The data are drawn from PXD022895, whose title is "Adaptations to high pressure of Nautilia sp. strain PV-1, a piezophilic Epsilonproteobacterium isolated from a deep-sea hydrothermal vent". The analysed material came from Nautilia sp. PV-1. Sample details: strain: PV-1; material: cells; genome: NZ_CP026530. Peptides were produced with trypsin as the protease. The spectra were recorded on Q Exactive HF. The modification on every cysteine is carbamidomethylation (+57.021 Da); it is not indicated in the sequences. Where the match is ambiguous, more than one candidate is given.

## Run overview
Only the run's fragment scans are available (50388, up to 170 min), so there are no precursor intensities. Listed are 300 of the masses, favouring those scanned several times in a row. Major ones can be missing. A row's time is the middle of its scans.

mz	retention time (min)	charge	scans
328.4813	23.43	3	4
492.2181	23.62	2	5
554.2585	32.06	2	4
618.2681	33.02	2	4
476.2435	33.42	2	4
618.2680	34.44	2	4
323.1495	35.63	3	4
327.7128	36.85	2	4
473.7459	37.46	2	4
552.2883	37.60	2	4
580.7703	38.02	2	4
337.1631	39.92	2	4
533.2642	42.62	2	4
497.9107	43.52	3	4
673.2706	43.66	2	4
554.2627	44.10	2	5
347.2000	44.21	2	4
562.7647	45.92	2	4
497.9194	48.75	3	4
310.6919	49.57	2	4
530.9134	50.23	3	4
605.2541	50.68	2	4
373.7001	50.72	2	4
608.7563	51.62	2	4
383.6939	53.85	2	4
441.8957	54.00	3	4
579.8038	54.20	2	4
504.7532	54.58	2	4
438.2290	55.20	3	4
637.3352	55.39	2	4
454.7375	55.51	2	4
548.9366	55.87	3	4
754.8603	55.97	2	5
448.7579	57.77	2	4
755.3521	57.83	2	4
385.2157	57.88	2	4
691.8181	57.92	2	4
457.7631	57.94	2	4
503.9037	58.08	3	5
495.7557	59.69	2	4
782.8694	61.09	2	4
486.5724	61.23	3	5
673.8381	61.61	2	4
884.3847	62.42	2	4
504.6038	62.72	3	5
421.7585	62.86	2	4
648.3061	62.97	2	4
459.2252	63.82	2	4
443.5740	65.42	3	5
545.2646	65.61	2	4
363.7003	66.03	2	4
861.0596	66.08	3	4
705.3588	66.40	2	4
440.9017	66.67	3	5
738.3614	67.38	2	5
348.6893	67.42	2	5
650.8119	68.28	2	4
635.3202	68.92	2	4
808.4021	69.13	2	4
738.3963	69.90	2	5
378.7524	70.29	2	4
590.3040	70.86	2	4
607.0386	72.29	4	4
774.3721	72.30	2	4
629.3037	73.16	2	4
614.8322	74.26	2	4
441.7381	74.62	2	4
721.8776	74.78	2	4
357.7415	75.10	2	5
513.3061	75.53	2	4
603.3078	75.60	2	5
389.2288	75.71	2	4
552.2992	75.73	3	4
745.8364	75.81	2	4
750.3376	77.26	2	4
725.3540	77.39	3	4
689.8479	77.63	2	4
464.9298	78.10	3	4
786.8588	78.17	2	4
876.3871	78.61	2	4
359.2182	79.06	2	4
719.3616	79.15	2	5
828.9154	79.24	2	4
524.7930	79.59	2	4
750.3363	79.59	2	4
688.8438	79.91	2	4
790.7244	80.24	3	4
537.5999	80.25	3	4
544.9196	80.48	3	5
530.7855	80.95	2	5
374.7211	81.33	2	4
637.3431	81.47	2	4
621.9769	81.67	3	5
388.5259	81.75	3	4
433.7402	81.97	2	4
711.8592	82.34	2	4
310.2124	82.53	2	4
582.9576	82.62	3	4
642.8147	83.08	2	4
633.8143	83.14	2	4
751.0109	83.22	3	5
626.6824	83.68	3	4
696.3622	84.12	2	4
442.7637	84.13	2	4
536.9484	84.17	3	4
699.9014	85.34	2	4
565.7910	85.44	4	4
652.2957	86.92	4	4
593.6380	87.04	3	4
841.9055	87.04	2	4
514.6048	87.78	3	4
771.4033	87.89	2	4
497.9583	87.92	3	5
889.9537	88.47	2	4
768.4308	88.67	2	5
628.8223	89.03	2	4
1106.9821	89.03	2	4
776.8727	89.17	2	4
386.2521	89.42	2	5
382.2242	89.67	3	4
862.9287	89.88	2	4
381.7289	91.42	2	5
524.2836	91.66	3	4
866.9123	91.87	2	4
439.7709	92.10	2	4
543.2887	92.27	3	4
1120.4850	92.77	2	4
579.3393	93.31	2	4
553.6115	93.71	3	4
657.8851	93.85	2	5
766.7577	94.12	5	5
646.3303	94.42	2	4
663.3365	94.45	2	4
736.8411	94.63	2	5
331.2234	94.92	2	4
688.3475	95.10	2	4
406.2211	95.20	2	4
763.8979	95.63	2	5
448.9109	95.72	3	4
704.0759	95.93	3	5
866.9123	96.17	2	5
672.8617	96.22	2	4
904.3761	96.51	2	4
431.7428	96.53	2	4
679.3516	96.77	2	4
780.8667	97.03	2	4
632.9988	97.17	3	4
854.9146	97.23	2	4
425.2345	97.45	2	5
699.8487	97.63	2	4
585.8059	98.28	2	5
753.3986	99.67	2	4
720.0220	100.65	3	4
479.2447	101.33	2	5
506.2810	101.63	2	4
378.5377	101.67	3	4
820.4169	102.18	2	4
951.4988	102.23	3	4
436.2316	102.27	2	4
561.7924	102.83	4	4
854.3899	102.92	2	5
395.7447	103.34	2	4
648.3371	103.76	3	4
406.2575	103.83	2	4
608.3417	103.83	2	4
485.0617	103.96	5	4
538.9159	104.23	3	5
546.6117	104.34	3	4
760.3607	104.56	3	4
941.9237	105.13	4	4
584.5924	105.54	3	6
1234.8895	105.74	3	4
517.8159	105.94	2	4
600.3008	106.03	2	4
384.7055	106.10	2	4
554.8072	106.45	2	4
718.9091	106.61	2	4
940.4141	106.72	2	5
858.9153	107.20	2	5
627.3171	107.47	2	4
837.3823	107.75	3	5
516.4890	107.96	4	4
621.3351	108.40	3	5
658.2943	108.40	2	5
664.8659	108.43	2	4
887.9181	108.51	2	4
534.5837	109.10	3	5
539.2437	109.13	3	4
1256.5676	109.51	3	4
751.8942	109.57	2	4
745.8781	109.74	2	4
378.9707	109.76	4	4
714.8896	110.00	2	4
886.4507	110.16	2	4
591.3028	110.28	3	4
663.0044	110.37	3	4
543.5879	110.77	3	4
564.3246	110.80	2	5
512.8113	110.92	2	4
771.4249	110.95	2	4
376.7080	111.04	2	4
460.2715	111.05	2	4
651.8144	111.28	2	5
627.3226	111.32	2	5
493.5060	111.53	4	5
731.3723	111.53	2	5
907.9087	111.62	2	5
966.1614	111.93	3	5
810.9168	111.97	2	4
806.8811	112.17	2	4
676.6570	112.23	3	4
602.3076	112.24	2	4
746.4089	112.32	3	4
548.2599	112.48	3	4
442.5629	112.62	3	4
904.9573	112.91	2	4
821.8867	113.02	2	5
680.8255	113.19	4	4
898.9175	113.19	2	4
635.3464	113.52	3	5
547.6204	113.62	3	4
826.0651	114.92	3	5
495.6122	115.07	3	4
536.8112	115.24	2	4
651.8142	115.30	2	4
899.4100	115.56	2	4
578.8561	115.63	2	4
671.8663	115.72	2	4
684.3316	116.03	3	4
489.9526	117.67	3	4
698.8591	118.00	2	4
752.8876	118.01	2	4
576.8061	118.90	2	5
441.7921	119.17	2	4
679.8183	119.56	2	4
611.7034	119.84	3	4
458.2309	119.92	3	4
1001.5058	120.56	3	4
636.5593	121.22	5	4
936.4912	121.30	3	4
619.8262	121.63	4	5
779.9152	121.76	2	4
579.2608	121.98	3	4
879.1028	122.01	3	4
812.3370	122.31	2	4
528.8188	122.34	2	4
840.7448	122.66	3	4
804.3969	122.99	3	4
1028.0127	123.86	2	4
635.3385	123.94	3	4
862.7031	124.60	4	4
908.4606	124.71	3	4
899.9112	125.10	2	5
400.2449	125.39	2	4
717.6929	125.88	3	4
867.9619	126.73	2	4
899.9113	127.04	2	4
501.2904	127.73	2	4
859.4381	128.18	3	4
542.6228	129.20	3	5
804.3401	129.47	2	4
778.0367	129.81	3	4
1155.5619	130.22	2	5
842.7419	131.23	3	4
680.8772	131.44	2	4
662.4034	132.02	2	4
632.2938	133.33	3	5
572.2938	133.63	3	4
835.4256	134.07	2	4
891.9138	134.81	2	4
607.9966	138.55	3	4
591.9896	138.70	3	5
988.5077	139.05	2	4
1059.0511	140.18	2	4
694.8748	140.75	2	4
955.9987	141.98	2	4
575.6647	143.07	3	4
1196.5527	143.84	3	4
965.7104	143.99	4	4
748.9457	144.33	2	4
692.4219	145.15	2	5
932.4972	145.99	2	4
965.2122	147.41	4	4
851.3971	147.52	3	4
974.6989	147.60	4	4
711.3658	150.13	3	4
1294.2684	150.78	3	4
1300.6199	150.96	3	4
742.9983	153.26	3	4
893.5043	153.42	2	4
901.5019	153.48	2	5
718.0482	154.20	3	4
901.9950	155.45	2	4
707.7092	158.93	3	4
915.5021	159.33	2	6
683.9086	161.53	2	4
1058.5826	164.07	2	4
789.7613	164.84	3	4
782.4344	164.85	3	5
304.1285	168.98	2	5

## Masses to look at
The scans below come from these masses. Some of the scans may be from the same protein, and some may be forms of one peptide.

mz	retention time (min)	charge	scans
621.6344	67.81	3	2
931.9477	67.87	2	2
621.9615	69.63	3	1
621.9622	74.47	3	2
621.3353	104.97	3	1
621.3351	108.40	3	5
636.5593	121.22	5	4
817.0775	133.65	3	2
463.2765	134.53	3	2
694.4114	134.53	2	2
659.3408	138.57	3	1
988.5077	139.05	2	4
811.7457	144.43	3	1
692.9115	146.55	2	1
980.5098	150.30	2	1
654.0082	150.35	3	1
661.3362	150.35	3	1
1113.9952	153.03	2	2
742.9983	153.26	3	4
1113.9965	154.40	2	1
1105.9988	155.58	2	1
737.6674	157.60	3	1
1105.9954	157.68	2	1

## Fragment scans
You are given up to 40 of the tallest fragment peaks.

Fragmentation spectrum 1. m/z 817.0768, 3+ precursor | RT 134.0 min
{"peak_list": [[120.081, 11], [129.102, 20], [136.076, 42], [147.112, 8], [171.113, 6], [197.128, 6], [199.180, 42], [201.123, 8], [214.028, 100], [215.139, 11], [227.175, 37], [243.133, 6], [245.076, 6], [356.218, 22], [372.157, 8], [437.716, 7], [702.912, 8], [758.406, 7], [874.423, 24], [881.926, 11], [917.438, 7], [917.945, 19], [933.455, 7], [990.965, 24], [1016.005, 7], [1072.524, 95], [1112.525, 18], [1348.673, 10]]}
ID: ILELM[+15.9949]AAVDEYIPTPERDTEK, 99%
Ions assigned:
147.112 → y1
874.423 → y7
437.716 → y7++
1072.524 → y9
1348.673 → y11
881.926 → y15++
917.438 → y16++
990.965 → y17++
227.175 → b2
356.218 → b3
758.406 → b7
129.102 → y1-H2O
199.180 → a2
171.113 → internal AV
215.139 → internal LE-CO
243.133 → internal LE
245.076 → internal DE
136.076 → immonium Y

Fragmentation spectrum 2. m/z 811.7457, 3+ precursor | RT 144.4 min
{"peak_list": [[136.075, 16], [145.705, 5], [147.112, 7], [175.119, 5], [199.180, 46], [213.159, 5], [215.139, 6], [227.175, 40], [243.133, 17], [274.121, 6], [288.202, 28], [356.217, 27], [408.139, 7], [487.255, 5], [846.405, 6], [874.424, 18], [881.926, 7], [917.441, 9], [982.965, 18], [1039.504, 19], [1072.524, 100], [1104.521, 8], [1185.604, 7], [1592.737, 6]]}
Relative to scan 1, the neutral mass is about 15.99 Da lighter. The peaks in common include that scan's b2, b3, y1, y7, y9, y15++ and y16++. Shifted by that mass, divided by the ion's charge: that scan's y17++ to 982.965.
ID: ILELMAAVDEYIPTPERDTEK, 99%
Ions assigned:
147.112 → y1
874.424 → y7
1072.524 → y9
1185.604 → y10
1592.737 → y13
846.405 → y14++
881.926 → y15++
917.441 → y16++
982.965 → y17++
1039.504 → y18++
227.175 → b2
356.217 → b3
199.180 → a2
215.139 → internal LE-CO
243.133 → internal LE
274.121 → internal MAA
408.139 → internal DEY
487.255 → internal LELM
136.075 → immonium Y

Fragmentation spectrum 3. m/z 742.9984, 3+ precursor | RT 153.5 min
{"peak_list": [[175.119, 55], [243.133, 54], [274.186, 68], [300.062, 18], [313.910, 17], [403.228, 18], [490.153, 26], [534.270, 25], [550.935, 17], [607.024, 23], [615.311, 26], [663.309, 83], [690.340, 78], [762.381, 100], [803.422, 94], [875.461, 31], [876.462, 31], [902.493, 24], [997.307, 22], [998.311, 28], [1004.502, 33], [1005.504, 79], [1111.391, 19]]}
ID: M[+15.9949]DM[+15.9949]VDDEELLELVEMEVR, 99%
Ions assigned:
175.119 → y1
274.186 → y2
403.228 → y3
534.270 → y4
663.309 → y5
762.381 → y6
875.461 → y7
1004.502 → y8
997.307 → b8
243.133 → internal EL
876.462 → y7 isotope
998.311 → b8 isotope

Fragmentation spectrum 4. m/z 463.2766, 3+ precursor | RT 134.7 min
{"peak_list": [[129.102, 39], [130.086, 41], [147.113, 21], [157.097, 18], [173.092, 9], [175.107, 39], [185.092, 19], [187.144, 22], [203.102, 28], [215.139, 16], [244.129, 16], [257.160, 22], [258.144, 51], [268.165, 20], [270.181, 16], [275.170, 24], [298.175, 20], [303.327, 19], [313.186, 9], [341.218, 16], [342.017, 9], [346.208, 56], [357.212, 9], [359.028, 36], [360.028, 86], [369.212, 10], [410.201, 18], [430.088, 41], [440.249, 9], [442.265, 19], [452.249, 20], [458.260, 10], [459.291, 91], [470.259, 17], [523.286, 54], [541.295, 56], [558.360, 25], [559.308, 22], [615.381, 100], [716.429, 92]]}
ID: TTLTAAITGVLAQK, 99%
Ions assigned:
147.113 → y1
275.170 → y2
346.208 → y3
459.291 → y4
558.360 → y5
615.381 → y6
716.429 → y7
203.102 → b2
559.308 → b6
129.102 → y1-H2O
130.086 → y1-NH3
257.160 → y2-H2O
258.144 → y2-NH3
442.265 → y4-NH3
185.092 → b2-H2O
298.175 → b3-H2O
470.259 → b5-H2O
541.295 → b6-H2O
175.107 → a2
157.097 → internal GV
173.092 → internal TA
187.144 → internal TL-CO
215.139 → internal TL
244.129 → internal TAA
270.181 → internal GVL
313.186 → internal LAQ
341.218 → internal GVLA
357.212 → internal LTAA

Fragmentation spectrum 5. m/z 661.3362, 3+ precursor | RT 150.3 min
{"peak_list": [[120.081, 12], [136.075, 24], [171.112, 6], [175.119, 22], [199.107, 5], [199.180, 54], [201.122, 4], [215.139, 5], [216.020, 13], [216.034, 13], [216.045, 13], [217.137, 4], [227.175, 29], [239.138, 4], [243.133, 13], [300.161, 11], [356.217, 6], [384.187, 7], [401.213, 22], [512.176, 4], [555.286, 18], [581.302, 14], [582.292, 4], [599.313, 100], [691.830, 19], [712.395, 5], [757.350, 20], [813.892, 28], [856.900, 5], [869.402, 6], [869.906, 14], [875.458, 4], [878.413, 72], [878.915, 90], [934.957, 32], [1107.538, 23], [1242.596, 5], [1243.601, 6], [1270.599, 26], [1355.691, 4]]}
Against scan 2, this peptide measures about 451.23 Da lighter. Shared peaks include scan 2's b2 and b3. Moved by the same mass, divided by the ion's charge: scan 2's y16++ to 691.830 (y12++ here), y17++ to 757.350 (y13++ here), y18++ to 813.892 (y14++ here).
ID: ILELMAAVDEYIPTPER with a sodium ion in place of a proton (+21.982 Da) (unlocalised), 90%
Ions assigned:
175.119 → y1
401.213 → y3
599.313 → y5
300.161 → y5++
712.395 → y6
875.458 → y7
691.830 → y12++
757.350 → y13++
813.892 → y14++
878.413 → y15++
934.957 → y16++
227.175 → b2
356.217 → b3
1107.538 → b10
1270.599 → b11
384.187 → y3-NH3
581.302 → y5-H2O
582.292 → y5-NH3
869.402 → y15-H2O++
869.906 → y15-NH3++
199.180 → a2
1242.596 → a11
171.112 → internal AV
199.107 → internal PT
215.139 → internal LE-CO
243.133 → internal LE
136.075 → immonium Y
878.915 → y15++ isotope
1243.601 → a11 isotope

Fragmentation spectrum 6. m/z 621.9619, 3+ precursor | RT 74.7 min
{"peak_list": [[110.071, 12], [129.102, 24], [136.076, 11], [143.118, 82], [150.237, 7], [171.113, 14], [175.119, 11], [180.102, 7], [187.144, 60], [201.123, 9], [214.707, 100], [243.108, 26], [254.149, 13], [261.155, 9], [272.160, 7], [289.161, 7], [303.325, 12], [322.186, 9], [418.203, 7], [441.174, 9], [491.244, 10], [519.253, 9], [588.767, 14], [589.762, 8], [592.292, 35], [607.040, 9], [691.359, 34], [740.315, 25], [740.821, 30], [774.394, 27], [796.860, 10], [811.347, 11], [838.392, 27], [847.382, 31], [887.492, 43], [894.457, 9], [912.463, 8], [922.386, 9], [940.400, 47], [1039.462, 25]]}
ID: GITIN[+0.9840]TSHVEYETENR, 95%
Ions assigned:
175.119 → y1
289.161 → y2
418.203 → y3
519.253 → y4
811.347 → y6
940.400 → y7
1039.462 → y8
588.767 → y9++
740.315 → y12++
796.860 → y13++
847.382 → y14++
171.113 → b2
272.160 → b3
922.386 → y7-H2O
838.392 → y14-H2O++
254.149 → b3-H2O
143.118 → a2
441.174 → internal N[+0.9840]TSH
110.071 → immonium H
136.076 → immonium Y
740.821 → y12++ isotope

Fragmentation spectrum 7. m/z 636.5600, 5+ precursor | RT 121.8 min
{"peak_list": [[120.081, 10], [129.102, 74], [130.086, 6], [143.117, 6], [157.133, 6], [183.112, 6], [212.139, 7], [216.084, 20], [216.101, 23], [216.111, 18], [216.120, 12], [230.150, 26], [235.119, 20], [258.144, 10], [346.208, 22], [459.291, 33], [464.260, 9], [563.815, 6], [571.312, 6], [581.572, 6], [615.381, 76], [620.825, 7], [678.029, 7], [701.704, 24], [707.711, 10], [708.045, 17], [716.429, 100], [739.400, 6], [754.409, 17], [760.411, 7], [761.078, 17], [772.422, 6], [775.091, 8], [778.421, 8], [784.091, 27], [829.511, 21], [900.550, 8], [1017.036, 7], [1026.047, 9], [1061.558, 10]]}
Relative to scan 4, the neutral mass is about 1790.96 Da heavier. Recurring here: that scan's y3, y4, y6 and y7.
ID: TKPHVNIGTIGHVDHGKTTLTAAITGVLAQK, 90%
Ions assigned:
346.208 → y3
459.291 → y4
615.381 → y6
716.429 → y7
829.511 → y8
900.550 → y9
230.150 → b2
464.260 → b4
760.411 → b22+++
784.091 → b23+++
129.102 → y1-H2O
130.086 → y1-NH3
258.144 → y2-NH3
212.139 → b2-H2O
235.119 → internal PH

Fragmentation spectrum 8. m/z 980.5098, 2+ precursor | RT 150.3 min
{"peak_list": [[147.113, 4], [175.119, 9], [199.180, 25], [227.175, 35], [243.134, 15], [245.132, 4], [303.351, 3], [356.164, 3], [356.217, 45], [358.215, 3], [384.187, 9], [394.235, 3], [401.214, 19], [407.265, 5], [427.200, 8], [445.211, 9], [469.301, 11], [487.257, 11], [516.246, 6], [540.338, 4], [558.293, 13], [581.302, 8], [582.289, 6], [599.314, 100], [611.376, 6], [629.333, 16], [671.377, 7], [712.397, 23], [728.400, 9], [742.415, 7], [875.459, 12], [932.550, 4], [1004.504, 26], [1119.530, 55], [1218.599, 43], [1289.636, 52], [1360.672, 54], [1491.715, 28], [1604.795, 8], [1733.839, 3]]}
Against scan 5, this peptide measures about 21.98 Da lighter. Recurring here: scan 5's b2, b3, y1, y3, y5, y6 and y7.
ID: ILELMAAVDEYIPTPER, 99%
Ions assigned:
175.119 → y1
401.214 → y3
599.314 → y5
712.397 → y6
875.459 → y7
1004.504 → y8
1119.530 → y9
1218.599 → y10
1289.636 → y11
1360.672 → y12
1491.715 → y13
1604.795 → y14
1733.839 → y15
227.175 → b2
356.217 → b3
469.301 → b4
671.377 → b6
742.415 → b7
384.187 → y3-NH3
581.302 → y5-H2O
582.289 → y5-NH3
199.180 → a2
243.134 → internal LE
245.132 → internal LM
445.211 → internal ELMA
487.257 → internal LELM

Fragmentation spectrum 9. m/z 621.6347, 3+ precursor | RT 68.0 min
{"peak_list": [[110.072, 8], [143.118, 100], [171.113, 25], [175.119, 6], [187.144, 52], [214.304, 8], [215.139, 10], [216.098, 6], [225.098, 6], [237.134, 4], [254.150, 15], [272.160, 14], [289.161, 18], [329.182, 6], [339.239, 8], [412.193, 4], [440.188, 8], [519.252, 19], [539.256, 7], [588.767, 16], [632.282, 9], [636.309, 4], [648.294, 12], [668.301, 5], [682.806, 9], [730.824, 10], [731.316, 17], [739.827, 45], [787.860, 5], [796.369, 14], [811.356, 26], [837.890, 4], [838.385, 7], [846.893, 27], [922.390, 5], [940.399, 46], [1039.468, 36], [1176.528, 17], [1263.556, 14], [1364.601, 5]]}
Compared with scan 6, the neutral mass is about 0.98 Da lighter. Shared peaks include that scan's b3, y1, y2, y4, y6, y7, y8 and y9++. Shifted by that mass, divided by the ion's charge: scan 6's y12++ to 739.827, y13++ to 796.369, y14++ to 846.893.
ID: GITINTSHVEYETENR, 99%
Ions assigned:
175.119 → y1
289.161 → y2
519.252 → y4
648.294 → y5
811.356 → y6
940.399 → y7
1039.468 → y8
1176.528 → y9
588.767 → y9++
1263.556 → y10
632.282 → y10++
1364.601 → y11
682.806 → y11++
739.827 → y12++
796.369 → y13++
846.893 → y14++
171.113 → b2
272.160 → b3
922.390 → y7-H2O
730.824 → y12-H2O++
731.316 → y12-NH3++
837.890 → y14-H2O++
838.385 → y14-NH3++
254.150 → b3-H2O
143.118 → a2
187.144 → internal IT-CO
215.139 → internal IT
216.098 → internal NT
225.098 → internal SH
237.134 → internal HV
329.182 → internal TIN
440.188 → internal NTSH
110.072 → immonium H

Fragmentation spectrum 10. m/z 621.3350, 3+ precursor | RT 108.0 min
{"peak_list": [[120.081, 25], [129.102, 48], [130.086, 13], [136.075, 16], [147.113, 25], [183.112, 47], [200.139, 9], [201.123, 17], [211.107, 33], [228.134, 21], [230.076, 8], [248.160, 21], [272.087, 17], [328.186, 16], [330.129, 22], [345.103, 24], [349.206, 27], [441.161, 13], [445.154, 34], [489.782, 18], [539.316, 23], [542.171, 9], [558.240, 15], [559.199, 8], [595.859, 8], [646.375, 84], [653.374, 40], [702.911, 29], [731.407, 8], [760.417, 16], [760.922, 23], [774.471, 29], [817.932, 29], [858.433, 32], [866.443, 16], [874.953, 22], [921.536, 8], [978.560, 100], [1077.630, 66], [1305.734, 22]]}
ID: LNDDVDIVGFKPTVTTK, 99%
Ions assigned:
147.113 → y1
248.160 → y2
349.206 → y3
646.375 → y6
774.471 → y7
921.536 → y8
978.560 → y9
489.782 → y9++
1077.630 → y10
539.316 → y10++
595.859 → y11++
1305.734 → y12
653.374 → y12++
702.911 → y13++
760.417 → y14++
817.932 → y15++
874.953 → y16++
228.134 → b2
858.433 → b16++
129.102 → y1-H2O
130.086 → y1-NH3
211.107 → b2-NH3
441.161 → b4-NH3
200.139 → a2
183.112 → internal TV-H2O
201.123 → internal TV
230.076 → internal ND
328.186 → internal VDI
330.129 → internal DDV
345.103 → internal NDD
445.154 → internal DDVD
120.081 → immonium F
760.922 → y14++ isotope

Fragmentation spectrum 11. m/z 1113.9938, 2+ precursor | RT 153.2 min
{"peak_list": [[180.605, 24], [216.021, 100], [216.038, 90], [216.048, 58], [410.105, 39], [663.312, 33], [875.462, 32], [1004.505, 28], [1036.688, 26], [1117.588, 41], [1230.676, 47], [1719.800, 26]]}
Same neutral mass as scan 3, in a different charge state and at about the same time. The peaks in common include that scan's y5, y7 and y8.
ID: M[+15.9949]DM[+15.9949]VDDEELLELVEMEVR, 90%
Ions assigned:
663.312 → y5
875.462 → y7
1004.505 → y8
1117.588 → y9
1230.676 → y10
410.105 → b3

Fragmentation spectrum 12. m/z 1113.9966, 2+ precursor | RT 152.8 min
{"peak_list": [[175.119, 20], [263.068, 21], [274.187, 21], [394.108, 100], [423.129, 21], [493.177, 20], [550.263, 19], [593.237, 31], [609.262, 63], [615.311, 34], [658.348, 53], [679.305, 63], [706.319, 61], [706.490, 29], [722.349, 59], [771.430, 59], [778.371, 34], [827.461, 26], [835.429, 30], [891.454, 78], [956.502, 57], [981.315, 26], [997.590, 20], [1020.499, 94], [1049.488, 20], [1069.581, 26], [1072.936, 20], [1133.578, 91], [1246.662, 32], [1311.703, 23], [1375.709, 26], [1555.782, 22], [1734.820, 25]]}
ID: M[+15.9949]DMVDDEELLELVEM[+15.9949]EVR, 90%; alternatively MDM[+15.9949]VDDEELLELVEM[+15.9949]EVR, 5%
Same sequence; the site is what is uncertain.
Ions assigned under the best match:
175.119 → y1
274.187 → y2
550.263 → y4
679.305 → y5
778.371 → y6
891.454 → y7
1020.499 → y8
1133.578 → y9
1246.662 → y10
1375.709 → y11
1734.820 → y14
263.068 → b2
394.108 → b3
493.177 → b4
981.315 → b8
615.311 → y5-CH4SO
827.461 → y7-CH4SO
956.502 → y8-CH4SO
1069.581 → y9-CH4SO
1311.703 → y11-CH4SO
1555.782 → y13-CH4SO

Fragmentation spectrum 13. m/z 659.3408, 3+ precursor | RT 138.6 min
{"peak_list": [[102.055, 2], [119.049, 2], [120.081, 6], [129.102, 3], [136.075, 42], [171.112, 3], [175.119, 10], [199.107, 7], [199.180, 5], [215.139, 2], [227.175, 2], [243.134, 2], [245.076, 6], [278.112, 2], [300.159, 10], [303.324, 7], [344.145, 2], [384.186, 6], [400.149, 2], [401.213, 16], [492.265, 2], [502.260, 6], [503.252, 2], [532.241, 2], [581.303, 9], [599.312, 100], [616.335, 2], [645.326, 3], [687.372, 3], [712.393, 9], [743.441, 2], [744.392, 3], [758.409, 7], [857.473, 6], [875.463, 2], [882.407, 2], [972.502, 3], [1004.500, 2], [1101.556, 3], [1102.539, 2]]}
Compared with scan 8, this peptide measures about 16.00 Da heavier. Shared peaks include scan 8's b2, y1, y3, y5, y6, y7 and y8. Moved by the same mass: that scan's b6 to 687.372, b7 to 758.409.
ID: ILELM[+15.9949]AAVDEYIPTPER, 99%
Ions assigned:
175.119 → y1
401.213 → y3
502.260 → y4
599.312 → y5
300.159 → y5++
712.393 → y6
875.463 → y7
1004.500 → y8
645.326 → y11++
227.175 → b2
616.335 → b5
687.372 → b6
758.409 → b7
857.473 → b8
972.502 → b9
1101.556 → b10
384.186 → y3-NH3
581.303 → y5-H2O
199.180 → a2
171.112 → internal AV
199.107 → internal PT
215.139 → internal LE-CO
243.134 → internal LE
245.076 → internal DE
344.145 → internal VDE
503.252 → internal LELM[+15.9949]
102.055 → immonium E
136.075 → immonium Y

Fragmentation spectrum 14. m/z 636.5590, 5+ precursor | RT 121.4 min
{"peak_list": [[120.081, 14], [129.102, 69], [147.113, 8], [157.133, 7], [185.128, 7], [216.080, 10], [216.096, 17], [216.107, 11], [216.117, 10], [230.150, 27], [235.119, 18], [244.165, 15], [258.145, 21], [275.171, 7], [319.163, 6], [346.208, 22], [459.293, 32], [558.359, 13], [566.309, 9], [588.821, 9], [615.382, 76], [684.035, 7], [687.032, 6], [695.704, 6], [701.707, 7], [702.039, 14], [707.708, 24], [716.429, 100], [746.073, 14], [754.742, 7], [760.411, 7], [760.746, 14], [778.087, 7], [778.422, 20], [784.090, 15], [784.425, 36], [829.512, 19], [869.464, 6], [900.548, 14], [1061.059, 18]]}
Same precursor as scan 7 and at about the same time. Recurring here: scan 7's b22+++, b23+++, y3, y4, y6, y7, y8 and y9.
ID: TKPHVNIGTIGHVDHGKTTLTAAITGVLAQK, 90%
Ions assigned:
147.113 → y1
275.171 → y2
346.208 → y3
459.293 → y4
558.359 → y5
615.382 → y6
716.429 → y7
829.512 → y8
900.548 → y9
230.150 → b2
760.411 → b22+++
784.090 → b23+++
129.102 → y1-H2O
258.145 → y2-NH3
157.133 → internal AI-CO
185.128 → internal AI
235.119 → internal PH
760.746 → b22+++ isotope
784.425 → b23+++ isotope

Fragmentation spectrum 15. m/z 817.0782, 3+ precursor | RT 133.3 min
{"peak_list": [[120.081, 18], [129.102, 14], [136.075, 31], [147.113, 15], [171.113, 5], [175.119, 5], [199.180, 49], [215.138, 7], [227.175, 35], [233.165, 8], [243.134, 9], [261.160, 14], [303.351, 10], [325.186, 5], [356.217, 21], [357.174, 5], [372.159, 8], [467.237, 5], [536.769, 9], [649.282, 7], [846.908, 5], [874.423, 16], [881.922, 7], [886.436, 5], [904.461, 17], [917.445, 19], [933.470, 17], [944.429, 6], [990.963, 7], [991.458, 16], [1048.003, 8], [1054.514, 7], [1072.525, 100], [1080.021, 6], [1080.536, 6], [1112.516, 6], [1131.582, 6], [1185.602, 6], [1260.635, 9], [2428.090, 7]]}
The same precursor as scan 1. Recurring here: scan 1's b2, b3, y1, y7, y9, y15++, y16++ and y17++.
ID: ILELM[+15.9949]AAVDEYIPTPERDTEK, 90%
Ions assigned:
147.113 → y1
874.423 → y7
1072.525 → y9
536.769 → y9++
1185.602 → y10
881.922 → y15++
917.445 → y16++
990.963 → y17++
227.175 → b2
356.217 → b3
129.102 → y1-H2O
1054.514 → y9-H2O
199.180 → a2
171.113 → internal AV
215.138 → internal LE-CO
243.134 → internal LE
357.174 → internal AAVD
136.075 → immonium Y
991.458 → y17++ isotope

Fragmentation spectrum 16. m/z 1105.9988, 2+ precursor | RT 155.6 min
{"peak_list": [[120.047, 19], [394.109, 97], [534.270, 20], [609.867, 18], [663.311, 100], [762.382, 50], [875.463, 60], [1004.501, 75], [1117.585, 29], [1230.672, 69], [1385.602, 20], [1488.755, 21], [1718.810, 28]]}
Compared with scan 11, this peptide measures about 15.99 Da lighter. Shared peaks include scan 11's y5, y7, y8, y9 and y10. Shifted by that mass: that scan's b3 to 394.109.
ID: M[+15.9949]DMVDDEELLELVEMEVR, 55%; alternatively MDM[+15.9949]VDDEELLELVEMEVR, 45%
Same sequence; the site is what is uncertain.
Ions assigned under the best match:
534.270 → y4
663.311 → y5
762.382 → y6
875.463 → y7
1004.501 → y8
1117.585 → y9
1230.672 → y10
1488.755 → y12
1718.810 → y14
394.109 → b3
1385.602 → b12-CH4SO
120.047 → a1

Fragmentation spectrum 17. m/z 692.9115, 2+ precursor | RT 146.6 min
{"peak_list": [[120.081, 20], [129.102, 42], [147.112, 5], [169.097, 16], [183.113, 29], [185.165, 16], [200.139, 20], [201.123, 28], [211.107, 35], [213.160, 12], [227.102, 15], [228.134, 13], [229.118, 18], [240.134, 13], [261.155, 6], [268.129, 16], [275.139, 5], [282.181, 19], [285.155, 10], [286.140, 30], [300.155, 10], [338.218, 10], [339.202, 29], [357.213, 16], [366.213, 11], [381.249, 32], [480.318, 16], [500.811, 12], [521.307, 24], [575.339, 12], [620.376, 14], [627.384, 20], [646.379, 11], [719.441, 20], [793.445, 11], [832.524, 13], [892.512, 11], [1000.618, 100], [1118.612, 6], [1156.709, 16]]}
ID: Q[+0.9840]VGVPAIVVFLNK, 95%
Ions assigned:
147.112 → y1
261.155 → y2
521.307 → y4
620.376 → y5
719.441 → y6
832.524 → y7
1000.618 → y9
500.811 → y9++
1156.709 → y11
229.118 → b2
286.140 → b3
129.102 → y1-H2O
357.213 → y3-NH3
211.107 → b2-H2O
268.129 → b3-H2O
201.123 → a2
169.097 → internal PA
185.165 → internal IV-CO
200.139 → internal LN-CO
213.160 → internal IV
228.134 → internal LN
282.181 → internal PAI
381.249 → internal VPAI
480.318 → internal PAIVV
627.384 → internal PAIVVF
120.081 → immonium F

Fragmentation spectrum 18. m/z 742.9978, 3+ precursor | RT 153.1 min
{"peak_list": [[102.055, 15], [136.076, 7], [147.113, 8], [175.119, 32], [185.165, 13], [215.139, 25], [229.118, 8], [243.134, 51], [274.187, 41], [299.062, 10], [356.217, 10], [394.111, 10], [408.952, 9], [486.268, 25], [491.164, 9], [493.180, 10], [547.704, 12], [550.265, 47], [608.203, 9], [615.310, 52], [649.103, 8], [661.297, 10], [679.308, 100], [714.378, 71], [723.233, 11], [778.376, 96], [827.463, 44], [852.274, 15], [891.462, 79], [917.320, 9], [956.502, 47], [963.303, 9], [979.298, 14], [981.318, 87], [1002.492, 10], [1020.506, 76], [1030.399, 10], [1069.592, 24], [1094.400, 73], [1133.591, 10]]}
Same neutral mass as scan 12, at another charge and at about the same time. Shared peaks include that scan's y1, y2, y4, y5, y6, y7, y8 and y9.
ID: M[+15.9949]DMVDDEELLELVEM[+15.9949]EVR, 60%; alternatively MDM[+15.9949]VDDEELLELVEM[+15.9949]EVR, 40%
Same sequence; the site is what is uncertain.
Ions assigned under the best match:
175.119 → y1
274.187 → y2
550.265 → y4
679.308 → y5
778.376 → y6
891.462 → y7
1020.506 → y8
1133.591 → y9
394.111 → b3
493.180 → b4
608.203 → b5
723.233 → b6
852.274 → b7
981.318 → b8
1094.400 → b9
486.268 → y4-CH4SO
615.310 → y5-CH4SO
661.297 → y5-H2O
714.378 → y6-CH4SO
827.463 → y7-CH4SO
956.502 → y8-CH4SO
1002.492 → y8-H2O
1069.592 → y9-CH4SO
917.320 → b8-CH4SO
963.303 → b8-H2O
1030.399 → b9-CH4SO
215.139 → internal EL-CO
229.118 → internal VE
243.134 → internal EL
356.217 → internal ELL
102.055 → immonium E

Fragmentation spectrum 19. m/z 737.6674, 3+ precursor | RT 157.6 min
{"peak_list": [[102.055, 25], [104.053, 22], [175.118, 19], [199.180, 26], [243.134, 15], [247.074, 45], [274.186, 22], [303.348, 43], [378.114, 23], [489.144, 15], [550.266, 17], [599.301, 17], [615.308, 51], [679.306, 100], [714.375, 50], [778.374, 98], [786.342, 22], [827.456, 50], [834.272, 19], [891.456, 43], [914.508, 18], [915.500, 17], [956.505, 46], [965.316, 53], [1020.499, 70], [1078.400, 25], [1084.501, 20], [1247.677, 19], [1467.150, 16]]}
Compared with scan 12, the neutral mass is about 16.00 Da lighter. The peaks in common include scan 12's y1, y2, y4, y5, y6, y7 and y8. Shifted by that mass: that scan's b2 to 247.074, b3 to 378.114, b8 to 965.316.
ID: MDMVDDEELLELVEM[+15.9949]EVR, 99%
Ions assigned:
175.118 → y1
274.186 → y2
550.266 → y4
679.306 → y5
778.374 → y6
891.456 → y7
1020.499 → y8
247.074 → b2
378.114 → b3
965.316 → b8
1078.400 → b9
615.308 → y5-CH4SO
714.375 → y6-CH4SO
827.456 → y7-CH4SO
956.505 → y8-CH4SO
243.134 → internal EL
489.144 → internal DDEE
102.055 → immonium E
104.053 → immonium M

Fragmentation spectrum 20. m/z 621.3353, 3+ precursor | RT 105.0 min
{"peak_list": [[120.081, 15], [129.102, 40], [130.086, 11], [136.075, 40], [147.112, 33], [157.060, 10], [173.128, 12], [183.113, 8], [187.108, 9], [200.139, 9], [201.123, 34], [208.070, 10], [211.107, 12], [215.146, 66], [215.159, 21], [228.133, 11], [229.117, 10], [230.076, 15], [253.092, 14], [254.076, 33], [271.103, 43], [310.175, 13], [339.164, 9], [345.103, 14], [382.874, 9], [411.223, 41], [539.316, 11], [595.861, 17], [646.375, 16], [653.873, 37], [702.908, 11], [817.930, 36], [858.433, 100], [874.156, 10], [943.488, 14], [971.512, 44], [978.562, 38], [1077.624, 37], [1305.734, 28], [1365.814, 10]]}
Same precursor as scan 10, but 3 min earlier. Recurring here: scan 10's y6, y9, y10, y10++, y11++, y12, y13++ and y15++.
ID: LNDDVDIVGFKPTVTTK, 99%
Ions assigned:
147.112 → y1
646.375 → y6
978.562 → y9
1077.624 → y10
539.316 → y10++
595.861 → y11++
1305.734 → y12
702.908 → y13++
817.930 → y15++
228.133 → b2
858.433 → b16++
129.102 → y1-H2O
130.086 → y1-NH3
211.107 → b2-NH3
200.139 → a2
173.128 → internal TV-CO
183.113 → internal TV-H2O
201.123 → internal TV
229.117 → internal DI
230.076 → internal ND
345.103 → internal NDD
120.081 → immonium F

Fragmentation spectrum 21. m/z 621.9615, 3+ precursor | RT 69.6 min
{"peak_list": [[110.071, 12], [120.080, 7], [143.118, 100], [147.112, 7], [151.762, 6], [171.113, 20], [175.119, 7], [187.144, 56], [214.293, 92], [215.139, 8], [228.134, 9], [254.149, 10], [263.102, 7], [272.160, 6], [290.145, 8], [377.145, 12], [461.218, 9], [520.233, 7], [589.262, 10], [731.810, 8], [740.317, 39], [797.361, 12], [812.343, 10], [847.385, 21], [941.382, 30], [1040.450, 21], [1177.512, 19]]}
Same precursor as scan 6, but 5 min earlier. A modification may sit on another residue here, which would move the fragments between the two sites. Recurring here: that scan's b2, b3, y1, y12++ and y14++.
ID: GITINTSHVEYETEN[+0.9840]R, 98%
Ions assigned:
175.119 → y1
290.145 → y2
520.233 → y4
812.343 → y6
941.382 → y7
1040.450 → y8
1177.512 → y9
589.262 → y9++
740.317 → y12++
847.385 → y14++
171.113 → b2
272.160 → b3
731.810 → y12-NH3++
254.149 → b3-H2O
143.118 → a2
187.144 → internal IT-CO
215.139 → internal IT
228.134 → internal IN
110.071 → immonium H

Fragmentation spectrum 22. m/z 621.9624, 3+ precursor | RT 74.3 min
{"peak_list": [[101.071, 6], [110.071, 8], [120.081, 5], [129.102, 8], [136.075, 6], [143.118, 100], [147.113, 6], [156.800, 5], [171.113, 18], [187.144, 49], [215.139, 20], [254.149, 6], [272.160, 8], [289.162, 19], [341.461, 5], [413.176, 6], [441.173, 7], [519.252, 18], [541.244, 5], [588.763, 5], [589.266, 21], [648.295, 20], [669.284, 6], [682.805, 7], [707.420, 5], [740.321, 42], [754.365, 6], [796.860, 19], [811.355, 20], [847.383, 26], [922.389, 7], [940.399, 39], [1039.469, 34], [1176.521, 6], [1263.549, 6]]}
The same precursor as scan 6 and at about the same time. Shared peaks include that scan's y4, y6, y7, y8, y9++, y12++, y13++ and y14++.
ID: GITIN[+0.9840]TSHVEYETENR, 99%
Ions assigned:
289.162 → y2
519.252 → y4
648.295 → y5
811.355 → y6
940.399 → y7
1039.469 → y8
1176.521 → y9
588.763 → y9++
1263.549 → y10
682.805 → y11++
740.321 → y12++
796.860 → y13++
847.383 → y14++
171.113 → b2
272.160 → b3
922.389 → y7-H2O
254.149 → b3-H2O
143.118 → a2
187.144 → internal IT-CO
215.139 → internal IT
441.173 → internal N[+0.9840]TSH
110.071 → immonium H
136.075 → immonium Y

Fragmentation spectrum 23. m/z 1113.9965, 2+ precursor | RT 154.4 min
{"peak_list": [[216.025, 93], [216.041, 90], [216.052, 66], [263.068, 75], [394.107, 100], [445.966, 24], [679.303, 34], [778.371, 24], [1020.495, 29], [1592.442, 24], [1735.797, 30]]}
Same precursor as scan 12, but 2 min later. The peaks in common include that scan's b2, b3, y5, y6 and y8.
ID: M[+15.9949]DMVDDEELLELVEM[+15.9949]EVR, 85%; alternatively MDM[+15.9949]VDDEELLELVEM[+15.9949]EVR, 5%
Same sequence; the site is what is uncertain.
Ions assigned under the best match:
679.303 → y5
778.371 → y6
1020.495 → y8
263.068 → b2
394.107 → b3

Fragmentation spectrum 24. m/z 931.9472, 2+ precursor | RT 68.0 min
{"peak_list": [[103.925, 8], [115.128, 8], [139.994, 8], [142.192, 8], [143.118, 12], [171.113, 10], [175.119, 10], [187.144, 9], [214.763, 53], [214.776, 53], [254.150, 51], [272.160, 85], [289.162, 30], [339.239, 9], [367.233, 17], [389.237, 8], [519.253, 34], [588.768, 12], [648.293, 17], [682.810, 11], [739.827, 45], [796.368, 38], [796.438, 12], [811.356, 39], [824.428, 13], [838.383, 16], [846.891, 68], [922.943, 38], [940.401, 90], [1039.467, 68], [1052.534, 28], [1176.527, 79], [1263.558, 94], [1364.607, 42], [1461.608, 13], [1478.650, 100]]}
Same neutral mass as scan 9, at another charge and at about the same time. The peaks in common include that scan's y9, y9++, y10, y11, y11++, y12++, y13++ and y14++.
ID: GITINTSHVEYETENR, 99%
Ions assigned:
175.119 → y1
289.162 → y2
519.253 → y4
648.293 → y5
811.356 → y6
940.401 → y7
1039.467 → y8
1176.527 → y9
588.768 → y9++
1263.558 → y10
1364.607 → y11
682.810 → y11++
1478.650 → y12
739.827 → y12++
796.368 → y13++
846.891 → y14++
171.113 → b2
272.160 → b3
824.428 → b8
1052.534 → b10
838.383 → y14-NH3++
254.150 → b3-H2O
367.233 → b4-H2O
143.118 → a2
922.943 → parent-H2O++

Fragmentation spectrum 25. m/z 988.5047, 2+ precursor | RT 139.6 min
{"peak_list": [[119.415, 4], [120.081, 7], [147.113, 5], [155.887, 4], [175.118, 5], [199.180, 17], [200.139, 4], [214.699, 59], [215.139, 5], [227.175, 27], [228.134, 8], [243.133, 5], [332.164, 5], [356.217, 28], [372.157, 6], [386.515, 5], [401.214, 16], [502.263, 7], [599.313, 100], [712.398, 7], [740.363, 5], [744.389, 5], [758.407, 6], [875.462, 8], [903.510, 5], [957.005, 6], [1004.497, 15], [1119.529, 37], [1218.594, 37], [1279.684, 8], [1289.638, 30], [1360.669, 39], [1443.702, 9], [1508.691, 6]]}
Same neutral mass as scan 13, in a different charge state. The peaks in common include scan 13's b7, y1, y3, y4, y5, y6, y7 and y8.
ID: ILELM[+15.9949]AAVDEYIPTPER, 99%
Ions assigned:
175.118 → y1
401.214 → y3
502.263 → y4
599.313 → y5
712.398 → y6
875.462 → y7
1004.497 → y8
1119.529 → y9
1218.594 → y10
1289.638 → y11
1360.669 → y12
227.175 → b2
356.217 → b3
758.407 → b7
1443.702 → y13-CH4SO
199.180 → a2
215.139 → internal LE-CO
243.133 → internal LE
332.164 → internal LM[+15.9949]A

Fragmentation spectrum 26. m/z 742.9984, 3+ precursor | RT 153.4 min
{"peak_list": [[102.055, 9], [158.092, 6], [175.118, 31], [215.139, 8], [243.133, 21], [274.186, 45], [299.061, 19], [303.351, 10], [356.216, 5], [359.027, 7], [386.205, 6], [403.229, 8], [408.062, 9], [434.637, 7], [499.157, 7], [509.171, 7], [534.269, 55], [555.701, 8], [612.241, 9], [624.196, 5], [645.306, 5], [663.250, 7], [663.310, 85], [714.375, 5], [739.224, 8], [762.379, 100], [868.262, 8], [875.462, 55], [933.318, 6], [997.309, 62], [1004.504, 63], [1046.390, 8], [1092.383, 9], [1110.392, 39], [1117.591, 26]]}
The same precursor as scan 3 and at about the same time. The peaks in common include that scan's y1, y2, y3, y4, y5, y6, y7 and y8.
ID: M[+15.9949]DM[+15.9949]VDDEELLELVEMEVR, 99%
Ions assigned:
175.118 → y1
274.186 → y2
403.229 → y3
534.269 → y4
663.310 → y5
762.379 → y6
875.462 → y7
1004.504 → y8
1117.591 → y9
509.171 → b4
624.196 → b5
739.224 → b6
868.262 → b7
997.309 → b8
1110.392 → b9
158.092 → y1-NH3
386.205 → y3-NH3
645.306 → y5-H2O
1046.390 → b9-CH4SO
1092.383 → b9-H2O
215.139 → internal EL-CO
243.133 → internal EL
356.216 → internal ELL
102.055 → immonium E

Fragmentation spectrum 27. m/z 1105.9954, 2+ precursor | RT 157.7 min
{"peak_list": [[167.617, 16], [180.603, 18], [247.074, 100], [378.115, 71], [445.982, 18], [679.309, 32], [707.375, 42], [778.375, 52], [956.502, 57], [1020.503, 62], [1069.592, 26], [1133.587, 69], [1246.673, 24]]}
The same neutral mass as scan 19, at another charge and at about the same time. Shared peaks include that scan's b2, b3, y5, y6 and y8.
ID: MDMVDDEELLELVEM[+15.9949]EVR, 90%
Ions assigned:
679.309 → y5
778.375 → y6
1020.503 → y8
1133.587 → y9
1246.673 → y10
247.074 → b2
378.115 → b3
956.502 → y8-CH4SO
1069.592 → y9-CH4SO

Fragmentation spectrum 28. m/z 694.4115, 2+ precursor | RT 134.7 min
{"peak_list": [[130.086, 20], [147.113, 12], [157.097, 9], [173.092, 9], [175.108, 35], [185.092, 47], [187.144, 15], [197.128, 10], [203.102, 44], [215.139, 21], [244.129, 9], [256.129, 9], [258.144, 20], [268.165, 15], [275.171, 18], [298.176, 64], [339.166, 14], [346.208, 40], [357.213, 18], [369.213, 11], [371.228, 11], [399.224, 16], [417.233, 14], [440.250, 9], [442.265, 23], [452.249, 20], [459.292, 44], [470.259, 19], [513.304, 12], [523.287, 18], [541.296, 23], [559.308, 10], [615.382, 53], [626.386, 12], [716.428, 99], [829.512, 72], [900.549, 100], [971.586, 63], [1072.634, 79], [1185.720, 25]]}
The same neutral mass as scan 4, at another charge and at about the same time. Shared peaks include scan 4's b2, b6, y1, y2, y3, y4, y6 and y7.
ID: TTLTAAITGVLAQK, 99%
Ions assigned:
147.113 → y1
275.171 → y2
346.208 → y3
459.292 → y4
615.382 → y6
716.428 → y7
829.512 → y8
900.549 → y9
971.586 → y10
1072.634 → y11
1185.720 → y12
203.102 → b2
417.233 → b4
559.308 → b6
130.086 → y1-NH3
258.144 → y2-NH3
442.265 → y4-NH3
185.092 → b2-H2O
298.176 → b3-H2O
399.224 → b4-H2O
470.259 → b5-H2O
541.296 → b6-H2O
175.108 → a2
157.097 → internal GV
173.092 → internal TA
187.144 → internal TL-CO
197.128 → internal TL-H2O
215.139 → internal TL
244.129 → internal TAA
357.213 → internal LTAA
371.228 → internal ITGV

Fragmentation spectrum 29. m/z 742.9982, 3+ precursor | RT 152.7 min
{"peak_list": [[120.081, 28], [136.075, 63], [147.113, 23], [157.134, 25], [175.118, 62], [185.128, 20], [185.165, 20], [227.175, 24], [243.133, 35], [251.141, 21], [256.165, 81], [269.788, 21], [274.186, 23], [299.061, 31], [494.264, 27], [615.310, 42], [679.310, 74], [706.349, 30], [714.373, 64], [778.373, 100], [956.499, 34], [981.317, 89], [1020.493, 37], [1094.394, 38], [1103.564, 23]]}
Same neutral mass as scan 23, at another charge, but 2 min earlier. A modification may sit on another residue here, which would move the fragments between the two sites. Recurring here: that scan's y5, y6 and y8.
ID: MDM[+15.9949]VDDEELLELVEM[+15.9949]EVR, 60%; alternatively M[+15.9949]DMVDDEELLELVEM[+15.9949]EVR, 30%
Same sequence; the site is what is uncertain.
Ions assigned under the best match:
175.118 → y1
274.186 → y2
679.310 → y5
778.373 → y6
1020.493 → y8
981.317 → b8
1094.394 → b9
615.310 → y5-CH4SO
714.373 → y6-CH4SO
956.499 → y8-CH4SO
227.175 → internal LL
243.133 → internal EL

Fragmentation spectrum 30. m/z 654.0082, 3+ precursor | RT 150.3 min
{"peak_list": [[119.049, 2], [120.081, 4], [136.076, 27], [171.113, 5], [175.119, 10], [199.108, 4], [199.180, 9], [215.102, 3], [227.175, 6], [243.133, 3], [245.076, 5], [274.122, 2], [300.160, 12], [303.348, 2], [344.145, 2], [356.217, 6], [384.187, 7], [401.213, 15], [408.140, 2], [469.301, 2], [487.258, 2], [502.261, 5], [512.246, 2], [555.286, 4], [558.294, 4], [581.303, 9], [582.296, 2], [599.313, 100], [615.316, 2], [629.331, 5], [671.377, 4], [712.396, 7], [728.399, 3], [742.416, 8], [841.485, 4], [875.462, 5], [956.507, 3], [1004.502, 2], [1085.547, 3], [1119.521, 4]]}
The same neutral mass as scan 8, in a different charge state and at about the same time. Shared peaks include scan 8's b7, y1, y3, y5, y6, y7, y8 and y9.
ID: ILELMAAVDEYIPTPER, 99%
Ions assigned:
175.119 → y1
401.213 → y3
502.261 → y4
599.313 → y5
300.160 → y5++
712.396 → y6
875.462 → y7
1004.502 → y8
1119.521 → y9
227.175 → b2
356.217 → b3
469.301 → b4
671.377 → b6
742.416 → b7
841.485 → b8
956.507 → b9
1085.547 → b10
384.187 → y3-NH3
581.303 → y5-H2O
199.180 → a2
171.113 → internal AV
199.108 → internal PT
215.102 → internal VD
243.133 → internal LE
245.076 → internal DE
274.122 → internal MAA
344.145 → internal VDE
408.140 → internal DEY
487.258 → internal LELM
136.076 → immonium Y

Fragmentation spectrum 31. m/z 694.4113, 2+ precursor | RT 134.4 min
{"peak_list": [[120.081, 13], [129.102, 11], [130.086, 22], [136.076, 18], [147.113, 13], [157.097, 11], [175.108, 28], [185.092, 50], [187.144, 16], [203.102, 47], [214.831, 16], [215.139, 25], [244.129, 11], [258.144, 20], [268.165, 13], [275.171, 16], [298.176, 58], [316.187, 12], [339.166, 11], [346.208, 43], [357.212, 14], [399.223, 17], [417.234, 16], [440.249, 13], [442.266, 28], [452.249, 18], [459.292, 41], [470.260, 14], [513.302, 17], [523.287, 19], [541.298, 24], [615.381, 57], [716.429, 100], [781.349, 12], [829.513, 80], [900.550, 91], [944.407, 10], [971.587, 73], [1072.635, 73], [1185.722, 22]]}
The same neutral mass as scan 4, at another charge and at about the same time. Recurring here: that scan's b2, y1, y2, y3, y4, y6 and y7.
ID: TTLTAAITGVLAQK, 99%
Ions assigned:
147.113 → y1
275.171 → y2
346.208 → y3
459.292 → y4
615.381 → y6
716.429 → y7
829.513 → y8
900.550 → y9
971.587 → y10
1072.635 → y11
1185.722 → y12
203.102 → b2
316.187 → b3
417.234 → b4
129.102 → y1-H2O
130.086 → y1-NH3
258.144 → y2-NH3
442.266 → y4-NH3
185.092 → b2-H2O
298.176 → b3-H2O
399.223 → b4-H2O
470.260 → b5-H2O
541.298 → b6-H2O
175.108 → a2
157.097 → internal GV
187.144 → internal TL-CO
215.139 → internal TL
244.129 → internal TAA
357.212 → internal LTAA

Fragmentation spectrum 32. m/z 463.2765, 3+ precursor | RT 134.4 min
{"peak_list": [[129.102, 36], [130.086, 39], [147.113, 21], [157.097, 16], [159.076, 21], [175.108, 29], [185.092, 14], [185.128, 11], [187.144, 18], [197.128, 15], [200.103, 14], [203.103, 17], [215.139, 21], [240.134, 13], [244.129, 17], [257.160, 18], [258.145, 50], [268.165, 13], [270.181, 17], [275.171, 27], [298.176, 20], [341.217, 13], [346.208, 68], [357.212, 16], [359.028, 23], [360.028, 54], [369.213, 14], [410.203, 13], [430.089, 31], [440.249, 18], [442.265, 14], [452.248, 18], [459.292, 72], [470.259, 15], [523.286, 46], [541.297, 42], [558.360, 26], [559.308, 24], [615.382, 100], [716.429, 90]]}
Same precursor as scan 4 and at about the same time. The peaks in common include scan 4's b6, y1, y2, y3, y4, y5, y6 and y7.
ID: TTLTAAITGVLAQK, 99%
Ions assigned:
147.113 → y1
275.171 → y2
346.208 → y3
459.292 → y4
558.360 → y5
615.382 → y6
716.429 → y7
203.103 → b2
559.308 → b6
129.102 → y1-H2O
130.086 → y1-NH3
257.160 → y2-H2O
258.145 → y2-NH3
442.265 → y4-NH3
185.092 → b2-H2O
298.176 → b3-H2O
470.259 → b5-H2O
541.297 → b6-H2O
175.108 → a2
157.097 → internal GV
159.076 → internal TG
185.128 → internal AI
187.144 → internal TL-CO
197.128 → internal TL-H2O
200.103 → internal AQ
215.139 → internal TL
244.129 → internal TAA
270.181 → internal GVL
341.217 → internal GVLA
357.212 → internal LTAA

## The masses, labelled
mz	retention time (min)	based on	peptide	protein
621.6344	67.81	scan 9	GITINTSHVEYETENR	tuf
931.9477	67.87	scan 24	GITINTSHVEYETENR	tuf
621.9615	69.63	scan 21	GITINTSHVEYETEN[+0.9840]R	tuf
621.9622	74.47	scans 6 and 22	GITIN[+0.9840]TSHVEYETENR	tuf
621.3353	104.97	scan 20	LNDDVDIVGFKPTVTTK	tuf
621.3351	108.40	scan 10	LNDDVDIVGFKPTVTTK	tuf
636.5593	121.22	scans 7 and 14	TKPHVNIGTIGHVDHGKTTLTAAITGVLAQK	tuf
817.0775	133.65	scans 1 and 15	ILELM[+15.9949]AAVDEYIPTPERDTEK	tuf
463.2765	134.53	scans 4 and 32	TTLTAAITGVLAQK	tuf
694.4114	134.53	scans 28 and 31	TTLTAAITGVLAQK	tuf
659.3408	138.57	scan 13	ILELM[+15.9949]AAVDEYIPTPER	tuf
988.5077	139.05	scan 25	ILELM[+15.9949]AAVDEYIPTPER	tuf
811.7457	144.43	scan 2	ILELMAAVDEYIPTPERDTEK	tuf
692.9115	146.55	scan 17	Q[+0.9840]VGVPAIVVFLNK	tuf
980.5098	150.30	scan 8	ILELMAAVDEYIPTPER	tuf
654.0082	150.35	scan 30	ILELMAAVDEYIPTPER	tuf
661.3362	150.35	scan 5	ILELMAAVDEYIPTPER and a sodium ion in place of a proton (+21.982 Da), position not fixed by the fragments	tuf
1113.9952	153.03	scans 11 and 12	M[+15.9949]DMVDDEELLELVEM[+15.9949]EVR (site uncertain)	tuf
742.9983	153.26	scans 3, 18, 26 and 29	M[+15.9949]DM[+15.9949]VDDEELLELVEMEVR	tuf
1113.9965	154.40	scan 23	M[+15.9949]DMVDDEELLELVEM[+15.9949]EVR (site uncertain)	tuf
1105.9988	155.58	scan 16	M[+15.9949]DMVDDEELLELVEMEVR (site uncertain)	tuf
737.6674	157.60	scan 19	MDMVDDEELLELVEM[+15.9949]EVR	tuf
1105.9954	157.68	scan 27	MDMVDDEELLELVEM[+15.9949]EVR	tuf

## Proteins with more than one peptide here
- Scans 1, 2, 3, 4, 5, 6, 7, 8, 9, 10, 11, 12, 13, 14, 15, 16, 17, 18, 19, 20, 21, 22, 23, 24, 25, 26, 27, 28, 29, 30, 31 and 32: 8 peptides of Elongation factor Tu (tuf, B9L7I8, Nautilia profundicola). These scans cover residues 9-39, 60-75, 125-155, 194-214 and 244-260 of its 399 residues.